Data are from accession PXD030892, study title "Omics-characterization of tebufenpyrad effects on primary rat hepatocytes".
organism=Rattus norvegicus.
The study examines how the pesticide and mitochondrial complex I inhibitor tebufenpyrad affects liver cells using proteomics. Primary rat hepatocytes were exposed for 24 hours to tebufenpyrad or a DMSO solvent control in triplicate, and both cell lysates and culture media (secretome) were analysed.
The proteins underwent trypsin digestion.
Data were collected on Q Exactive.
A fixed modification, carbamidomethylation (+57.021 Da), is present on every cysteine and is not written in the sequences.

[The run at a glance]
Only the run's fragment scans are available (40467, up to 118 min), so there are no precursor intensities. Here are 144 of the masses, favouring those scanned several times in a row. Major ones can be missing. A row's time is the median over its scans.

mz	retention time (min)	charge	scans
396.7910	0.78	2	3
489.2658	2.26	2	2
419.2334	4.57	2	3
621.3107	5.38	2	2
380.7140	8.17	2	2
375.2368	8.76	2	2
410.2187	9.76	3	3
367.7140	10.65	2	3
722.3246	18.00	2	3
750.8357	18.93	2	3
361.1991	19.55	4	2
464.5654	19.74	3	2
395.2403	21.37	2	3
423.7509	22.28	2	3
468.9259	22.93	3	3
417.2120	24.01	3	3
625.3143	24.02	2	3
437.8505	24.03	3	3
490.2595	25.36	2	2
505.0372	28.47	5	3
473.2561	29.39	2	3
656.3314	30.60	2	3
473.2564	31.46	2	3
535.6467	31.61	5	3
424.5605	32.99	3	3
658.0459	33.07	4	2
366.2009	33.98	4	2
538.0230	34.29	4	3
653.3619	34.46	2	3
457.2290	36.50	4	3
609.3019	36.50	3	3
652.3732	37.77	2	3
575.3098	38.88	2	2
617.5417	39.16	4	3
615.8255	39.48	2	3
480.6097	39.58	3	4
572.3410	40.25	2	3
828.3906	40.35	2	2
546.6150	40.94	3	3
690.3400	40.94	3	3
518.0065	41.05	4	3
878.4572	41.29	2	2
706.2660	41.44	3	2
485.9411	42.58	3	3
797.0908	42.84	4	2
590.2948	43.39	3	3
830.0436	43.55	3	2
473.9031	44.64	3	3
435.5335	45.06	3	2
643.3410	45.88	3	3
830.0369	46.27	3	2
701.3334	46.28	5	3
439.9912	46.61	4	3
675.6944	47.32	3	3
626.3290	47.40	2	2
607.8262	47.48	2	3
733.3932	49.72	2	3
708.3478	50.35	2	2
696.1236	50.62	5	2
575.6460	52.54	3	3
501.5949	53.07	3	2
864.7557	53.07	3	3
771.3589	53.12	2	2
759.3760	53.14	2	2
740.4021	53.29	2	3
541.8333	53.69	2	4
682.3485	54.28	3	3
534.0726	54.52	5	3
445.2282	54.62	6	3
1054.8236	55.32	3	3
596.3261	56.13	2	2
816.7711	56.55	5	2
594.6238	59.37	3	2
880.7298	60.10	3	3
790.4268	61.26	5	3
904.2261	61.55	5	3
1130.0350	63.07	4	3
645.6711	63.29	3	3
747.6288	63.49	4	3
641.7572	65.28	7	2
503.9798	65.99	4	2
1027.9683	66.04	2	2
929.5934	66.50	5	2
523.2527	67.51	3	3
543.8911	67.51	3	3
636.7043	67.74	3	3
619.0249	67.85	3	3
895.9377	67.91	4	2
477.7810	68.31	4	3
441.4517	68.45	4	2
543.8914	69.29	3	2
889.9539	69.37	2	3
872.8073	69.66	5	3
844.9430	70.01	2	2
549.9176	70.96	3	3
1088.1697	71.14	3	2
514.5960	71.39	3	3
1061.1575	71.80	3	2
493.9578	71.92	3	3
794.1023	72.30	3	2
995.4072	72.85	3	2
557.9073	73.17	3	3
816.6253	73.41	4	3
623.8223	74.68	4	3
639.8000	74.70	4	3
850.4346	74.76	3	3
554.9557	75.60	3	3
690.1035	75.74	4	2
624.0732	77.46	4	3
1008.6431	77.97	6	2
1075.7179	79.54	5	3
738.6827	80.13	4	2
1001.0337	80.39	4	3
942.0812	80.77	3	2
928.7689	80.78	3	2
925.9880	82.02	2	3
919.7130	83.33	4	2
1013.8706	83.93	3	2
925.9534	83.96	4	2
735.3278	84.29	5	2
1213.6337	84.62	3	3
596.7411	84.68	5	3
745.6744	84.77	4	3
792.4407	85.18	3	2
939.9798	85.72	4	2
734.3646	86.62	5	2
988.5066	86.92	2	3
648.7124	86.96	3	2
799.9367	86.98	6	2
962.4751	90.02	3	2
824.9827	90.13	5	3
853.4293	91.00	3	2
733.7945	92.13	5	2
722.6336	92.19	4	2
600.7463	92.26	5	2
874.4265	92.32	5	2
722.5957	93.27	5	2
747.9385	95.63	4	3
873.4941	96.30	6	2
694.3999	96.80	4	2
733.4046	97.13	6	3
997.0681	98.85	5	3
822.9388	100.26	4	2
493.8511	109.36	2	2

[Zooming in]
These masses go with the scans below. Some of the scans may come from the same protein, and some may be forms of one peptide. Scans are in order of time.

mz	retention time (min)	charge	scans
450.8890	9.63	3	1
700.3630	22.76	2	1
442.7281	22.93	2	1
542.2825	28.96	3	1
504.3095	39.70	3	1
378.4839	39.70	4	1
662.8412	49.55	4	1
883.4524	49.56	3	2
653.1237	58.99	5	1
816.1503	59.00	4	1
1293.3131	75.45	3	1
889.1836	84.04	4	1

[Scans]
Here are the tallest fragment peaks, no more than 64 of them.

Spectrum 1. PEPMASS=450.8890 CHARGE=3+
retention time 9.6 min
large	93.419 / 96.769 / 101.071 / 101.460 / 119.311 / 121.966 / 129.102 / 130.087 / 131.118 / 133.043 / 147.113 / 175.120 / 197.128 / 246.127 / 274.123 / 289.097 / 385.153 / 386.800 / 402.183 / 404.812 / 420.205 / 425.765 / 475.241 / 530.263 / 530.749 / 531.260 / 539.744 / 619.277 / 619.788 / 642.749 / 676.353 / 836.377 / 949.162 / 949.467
Possible sequences:
- LCQLCAGKGTDK (0.99)
Labelled peaks:
- y1 +K, 147.113
- y4 +GTD, 420.205
- y7 +AGK, 676.353
- y8 +C, 836.377
- y9 +L, 949.467
- y9++, 475.241
- y11++ +CQ, 619.277
- b2 +LC, 274.123
- b3 +Q, 402.183
- y1-H2O, 129.102
- y1-NH3, 130.087
- y10-H2O++, 530.263
- y10-NH3++, 530.749
- b3-NH3, 385.153
- a2, 246.127
- immonium Q, 101.071
- immonium C(cam), 133.043

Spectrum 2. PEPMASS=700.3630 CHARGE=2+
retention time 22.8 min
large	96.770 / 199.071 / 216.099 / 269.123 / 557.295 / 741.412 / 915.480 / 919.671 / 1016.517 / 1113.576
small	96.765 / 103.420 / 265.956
Possible sequences:
- NTAPTSSPSITAPR (0.90)
Labelled peaks:
- y7, 741.412
- y9 +SS, 915.480
- y10 +T, 1016.517
- y11 +P, 1113.576
- y11++, 557.295
- b2 +NT, 216.099
- b2-NH3, 199.071
- b3-H2O, 269.123

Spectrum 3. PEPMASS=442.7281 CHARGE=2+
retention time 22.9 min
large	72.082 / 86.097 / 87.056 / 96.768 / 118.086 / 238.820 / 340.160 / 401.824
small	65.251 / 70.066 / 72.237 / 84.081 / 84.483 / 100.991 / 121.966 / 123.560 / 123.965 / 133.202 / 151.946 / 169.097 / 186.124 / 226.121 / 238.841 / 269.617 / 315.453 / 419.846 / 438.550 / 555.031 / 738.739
Possible sequences: not identified

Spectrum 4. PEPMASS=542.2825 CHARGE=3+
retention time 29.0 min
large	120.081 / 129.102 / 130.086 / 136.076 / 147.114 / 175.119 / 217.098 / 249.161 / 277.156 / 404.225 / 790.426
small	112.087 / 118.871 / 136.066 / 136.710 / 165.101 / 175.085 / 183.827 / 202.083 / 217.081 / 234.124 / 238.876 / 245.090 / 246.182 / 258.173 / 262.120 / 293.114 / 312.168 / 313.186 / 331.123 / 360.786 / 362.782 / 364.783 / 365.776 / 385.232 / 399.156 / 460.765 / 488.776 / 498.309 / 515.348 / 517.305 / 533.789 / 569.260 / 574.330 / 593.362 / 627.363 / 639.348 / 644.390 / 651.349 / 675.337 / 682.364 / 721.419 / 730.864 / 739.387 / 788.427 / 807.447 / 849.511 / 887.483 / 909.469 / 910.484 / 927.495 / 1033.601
Possible sequences:
- FNSENPSKQYALVK (0.99)
Labelled peaks:
- y1 +K, 147.114
- y2 +V, 246.182
- y5 +YAL, 593.362
- y6 +Q, 721.419
- y7 +K, 849.511
- y9 +PS, 1033.601
- y9++, 517.305
- y10++ +N, 574.330
- y12++ +SE, 682.364
- y13++ +N, 739.387
- b2 +FN, 262.120
- y1-H2O, 129.102
- y1-NH3, 130.086
- b2-NH3, 245.090
- b13-H2O++, 730.864
- a2, 234.124
- internal NS, 202.083
- internal SE, 217.081
- internal PSK, 313.186
- internal NSE, 331.123
- immonium F, 120.081
- immonium Y, 136.076

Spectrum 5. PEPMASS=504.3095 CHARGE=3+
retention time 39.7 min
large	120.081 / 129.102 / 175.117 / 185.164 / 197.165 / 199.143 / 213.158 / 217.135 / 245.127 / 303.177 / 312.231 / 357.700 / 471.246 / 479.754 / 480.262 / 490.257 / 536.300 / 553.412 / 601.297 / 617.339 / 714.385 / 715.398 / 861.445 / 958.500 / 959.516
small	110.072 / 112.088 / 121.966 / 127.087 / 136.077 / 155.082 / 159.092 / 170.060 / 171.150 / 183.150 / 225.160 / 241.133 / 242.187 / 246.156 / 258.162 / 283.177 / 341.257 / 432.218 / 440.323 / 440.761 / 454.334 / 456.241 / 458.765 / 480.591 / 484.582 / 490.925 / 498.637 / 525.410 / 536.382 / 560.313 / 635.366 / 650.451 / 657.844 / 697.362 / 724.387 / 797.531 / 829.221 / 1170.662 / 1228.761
Possible sequences:
- KLVVLPFPGKEQR (0.99)
Labelled peaks:
- y1 +R, 175.117
- y2 +Q, 303.177
- y3 +E, 432.218
- y4 +K, 560.313
- y5 +G, 617.339
- y6 +P, 714.385
- y6++, 357.700
- y7 +F, 861.445
- y8 +P, 958.500
- y8++, 479.754
- y9++ +L, 536.300
- y10 +V, 1170.662
- y11++ +V, 635.366
- b2 +KL, 242.187
- b3 +V, 341.257
- b4 +V, 440.323
- b5 +L, 553.412
- b6 +P, 650.451
- b7 +F, 797.531
- y6-NH3, 697.362
- y8-NH3++, 471.246
- b2-NH3, 225.160
- b5-NH3, 536.382
- a5, 525.410
- parent-NH3+++, 498.637
- internal PG-CO, 127.087
- internal PG, 155.082
- internal VV-CO, 171.150
- internal LV-CO, 185.164
- internal VV, 199.143
- internal LV, 213.158
- internal PF-CO, 217.135
- internal PF, 245.127
- internal PGK, 283.177
- immonium R-NH3, 112.088
- immonium F, 120.081

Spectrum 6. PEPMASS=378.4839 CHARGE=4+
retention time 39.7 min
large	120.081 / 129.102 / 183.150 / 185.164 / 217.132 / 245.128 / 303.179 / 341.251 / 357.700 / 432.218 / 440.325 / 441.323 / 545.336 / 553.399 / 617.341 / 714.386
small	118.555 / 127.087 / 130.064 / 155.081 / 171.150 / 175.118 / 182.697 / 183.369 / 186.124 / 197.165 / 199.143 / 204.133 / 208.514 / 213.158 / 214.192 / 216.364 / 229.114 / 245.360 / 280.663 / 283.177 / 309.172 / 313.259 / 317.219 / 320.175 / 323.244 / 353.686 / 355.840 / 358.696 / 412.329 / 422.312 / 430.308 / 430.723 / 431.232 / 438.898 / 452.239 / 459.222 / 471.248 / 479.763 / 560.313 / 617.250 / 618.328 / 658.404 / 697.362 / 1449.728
Same neutral mass as scan 5, in a different charge state and at about the same time. The peaks in common include that scan's y1, y2, y3, y4, y5, y6, y6++ and y8++.
Possible sequences:
- KLVVLPFPGKEQR (0.99)
Labelled peaks:
- y1 +R, 175.118
- y2 +Q, 303.179
- y3 +E, 432.218
- y4 +K, 560.313
- y4++, 280.663
- y5 +G, 617.341
- y5++, 309.172
- y6 +P, 714.386
- y6++, 357.700
- y7++ +F, 431.232
- y8++ +P, 479.763
- y8+++, 320.175
- b3 +KLV, 341.251
- b4 +V, 440.325
- b5 +L, 553.399
- y6-NH3, 697.362
- y8-NH3++, 471.248
- b3-H2O, 323.244
- b4-H2O, 422.312
- b6-NH3++, 317.219
- a2, 214.192
- a3, 313.259
- a4, 412.329
- internal PG-CO, 127.087
- internal PG, 155.081
- internal VV-CO, 171.150
- internal LV-CO, 185.164
- internal GK, 186.124
- internal VV, 199.143
- internal LV, 213.158
- internal PF-CO, 217.132
- internal PF, 245.128
- internal PGK, 283.177
- immonium F, 120.081

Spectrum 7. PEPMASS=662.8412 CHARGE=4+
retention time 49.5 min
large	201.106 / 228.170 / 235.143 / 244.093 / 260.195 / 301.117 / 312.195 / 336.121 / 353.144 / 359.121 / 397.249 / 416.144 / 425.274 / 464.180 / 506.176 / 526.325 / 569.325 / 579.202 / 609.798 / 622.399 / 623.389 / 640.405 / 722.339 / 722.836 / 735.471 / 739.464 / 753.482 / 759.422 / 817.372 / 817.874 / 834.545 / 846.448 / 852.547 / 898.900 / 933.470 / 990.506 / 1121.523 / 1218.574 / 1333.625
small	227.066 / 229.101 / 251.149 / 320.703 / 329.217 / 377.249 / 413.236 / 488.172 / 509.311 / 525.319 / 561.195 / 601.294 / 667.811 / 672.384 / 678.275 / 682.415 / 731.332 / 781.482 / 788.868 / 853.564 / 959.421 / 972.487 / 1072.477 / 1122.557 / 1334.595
Possible sequences:
- VKTPTLIVYGDQDPMGSSSFQHLK (0.99)
Labelled peaks:
- y2 +LK, 260.195
- y3 +H, 397.249
- y4 +Q, 525.319
- y5 +F, 672.384
- y6 +S, 759.422
- y7 +S, 846.448
- y8 +S, 933.470
- y9 +G, 990.506
- y10 +M, 1121.523
- y11 +P, 1218.574
- y11++, 609.798
- y12 +D, 1333.625
- y13++ +Q, 731.332
- y14++ +D, 788.868
- y15++ +G, 817.372
- y16++ +Y, 898.900
- b2 +VK, 228.170
- b3 +T, 329.217
- b6 +PTL, 640.405
- b6++, 320.703
- b7 +I, 753.482
- b7++, 377.249
- b8 +V, 852.547
- y9-H2O, 972.487
- y11-NH3++, 601.294
- y13-H2O++, 722.339
- y13-NH3++, 722.836
- b3-NH3, 312.195
- b5-H2O, 509.311
- b6-H2O, 622.399
- b6-NH3, 623.389
- b7-H2O, 735.471
- b8-H2O, 834.545
- internal PM-CO, 201.106
- internal PM, 229.101
- internal DQ, 244.093
- internal HL, 251.149
- internal YGD, 336.121
- internal DQD, 359.121
- internal TPTL, 413.236
- internal PTLI, 425.274
- internal YGDQ, 464.180
- y15++ M+1, 817.874

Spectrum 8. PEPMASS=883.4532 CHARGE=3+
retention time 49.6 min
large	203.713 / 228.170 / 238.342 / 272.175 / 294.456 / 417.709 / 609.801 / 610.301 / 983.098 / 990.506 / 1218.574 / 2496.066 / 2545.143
Same neutral mass as scan 7, in a different charge state and at about the same time. The peaks in common include that scan's b2, y9, y11 and y11++.
Possible sequences:
- VKTPTLIVYGDQDPMGSSSFQHLK (0.60)
Labelled peaks:
- y9, 990.506
- y11 +PM, 1218.574
- y11++, 609.801
- b2 +VK, 228.170

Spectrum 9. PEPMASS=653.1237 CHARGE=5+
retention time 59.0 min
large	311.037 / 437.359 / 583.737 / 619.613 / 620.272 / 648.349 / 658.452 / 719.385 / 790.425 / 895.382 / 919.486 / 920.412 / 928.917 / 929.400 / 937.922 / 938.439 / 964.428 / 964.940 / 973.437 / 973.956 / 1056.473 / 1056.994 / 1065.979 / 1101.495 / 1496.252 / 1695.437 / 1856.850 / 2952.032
Possible sequences:
- KIHSMCPDCPHPVDLSAPSVLEAATESLAK at M+1 (0.60)
Labelled peaks:
- y6, 648.349
- y7 +A, 719.385
- y8 +A, 790.425
- y9 +E, 919.486
- b16++, 937.922
- b17++ +A, 973.437
- b16-H2O, 1856.850
- b16-H2O++, 928.917
- b16-NH3++, 929.400
- b17-H2O++, 964.428
- b17-NH3++, 964.940
- b19-H2O++, 1056.473

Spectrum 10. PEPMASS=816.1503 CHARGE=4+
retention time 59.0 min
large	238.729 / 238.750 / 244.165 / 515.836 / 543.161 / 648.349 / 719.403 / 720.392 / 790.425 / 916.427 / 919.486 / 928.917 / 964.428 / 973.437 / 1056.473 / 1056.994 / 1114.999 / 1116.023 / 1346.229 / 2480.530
Possible sequences:
- KIHSMCPDCPHPVDLSAPSVLEAATESLAK at M+1 (0.60)
Labelled peaks:
- y6, 648.349
- y7 +A, 719.403
- y8 +A, 790.425
- y9 +E, 919.486
- b17++, 973.437
- b20++ +PSV, 1114.999
- b16-H2O++, 928.917
- b17-H2O++, 964.428
- b19-H2O++, 1056.473

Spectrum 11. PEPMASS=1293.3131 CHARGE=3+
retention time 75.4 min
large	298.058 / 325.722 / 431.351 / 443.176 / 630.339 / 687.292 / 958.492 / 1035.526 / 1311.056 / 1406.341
Possible sequences:
- SPEEPFPVQLDLTTNPQGDTLDVSFLYLEPEEKK at M+2 (0.55)
Labelled peaks:
- y5, 630.339
- y8 +YLE, 1035.526
- b4, 443.176
- b6 +PF, 687.292

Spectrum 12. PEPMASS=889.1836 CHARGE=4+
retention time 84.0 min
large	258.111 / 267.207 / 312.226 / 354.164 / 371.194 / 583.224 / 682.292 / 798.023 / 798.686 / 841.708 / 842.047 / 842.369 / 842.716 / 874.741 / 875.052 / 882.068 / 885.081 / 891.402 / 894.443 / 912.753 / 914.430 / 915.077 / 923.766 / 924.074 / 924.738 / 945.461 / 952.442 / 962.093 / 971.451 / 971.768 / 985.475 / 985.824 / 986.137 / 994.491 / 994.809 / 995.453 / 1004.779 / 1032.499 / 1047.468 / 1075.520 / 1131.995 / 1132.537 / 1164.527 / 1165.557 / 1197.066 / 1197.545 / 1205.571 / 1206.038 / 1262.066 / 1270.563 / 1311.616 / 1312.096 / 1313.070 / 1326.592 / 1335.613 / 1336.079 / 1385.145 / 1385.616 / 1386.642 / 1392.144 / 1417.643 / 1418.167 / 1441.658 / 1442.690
Possible sequences:
- VLVMEGAGHPCYLDKPDEWHTGLLDFLQELA (0.60)
Labelled peaks:
- y26+++, 994.809
- b3 +VLV, 312.226
- b9, 894.443
- b25++, 1417.643
- b25+++, 945.461

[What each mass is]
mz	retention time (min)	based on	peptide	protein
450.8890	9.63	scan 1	LCQLCAGKGTDK	TF of Bos taurus, a contaminant
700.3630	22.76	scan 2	NTAPTSSPSITAPR	Fetub
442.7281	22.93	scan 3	not assigned	-
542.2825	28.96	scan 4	FNSENPSKQYALVK	Fetub
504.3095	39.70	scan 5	KLVVLPFPGKEQR	Fetub
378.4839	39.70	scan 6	KLVVLPFPGKEQR	Fetub
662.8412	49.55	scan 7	VKTPTLIVYGDQDPMGSSSFQHLK	Abhd14b
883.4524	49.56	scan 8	VKTPTLIVYGDQDPMGSSSFQHLK (uncertain)	Abhd14b, if the peptide is right
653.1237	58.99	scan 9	KIHSMCPDCPHPVDLSAPSVLEAATESLAK at M+1 (uncertain)	Fetub, if the peptide is right
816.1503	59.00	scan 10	KIHSMCPDCPHPVDLSAPSVLEAATESLAK at M+1 (uncertain)	Fetub, if the peptide is right
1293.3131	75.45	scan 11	SPEEPFPVQLDLTTNPQGDTLDVSFLYLEPEEKK at M+2 (uncertain)	Fetub, if the peptide is right
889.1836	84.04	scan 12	VLVMEGAGHPCYLDKPDEWHTGLLDFLQELA (uncertain)	Abhd14b, if the peptide is right

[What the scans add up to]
- Scans 2, 4, 5 and 6: 3 peptides of Fetuin-B (Fetub, Q9QX79). These scans cover residues 179-192, 288-301 and 353-365 of its 378 residues. Scans 9, 10 and 11 may belong here too.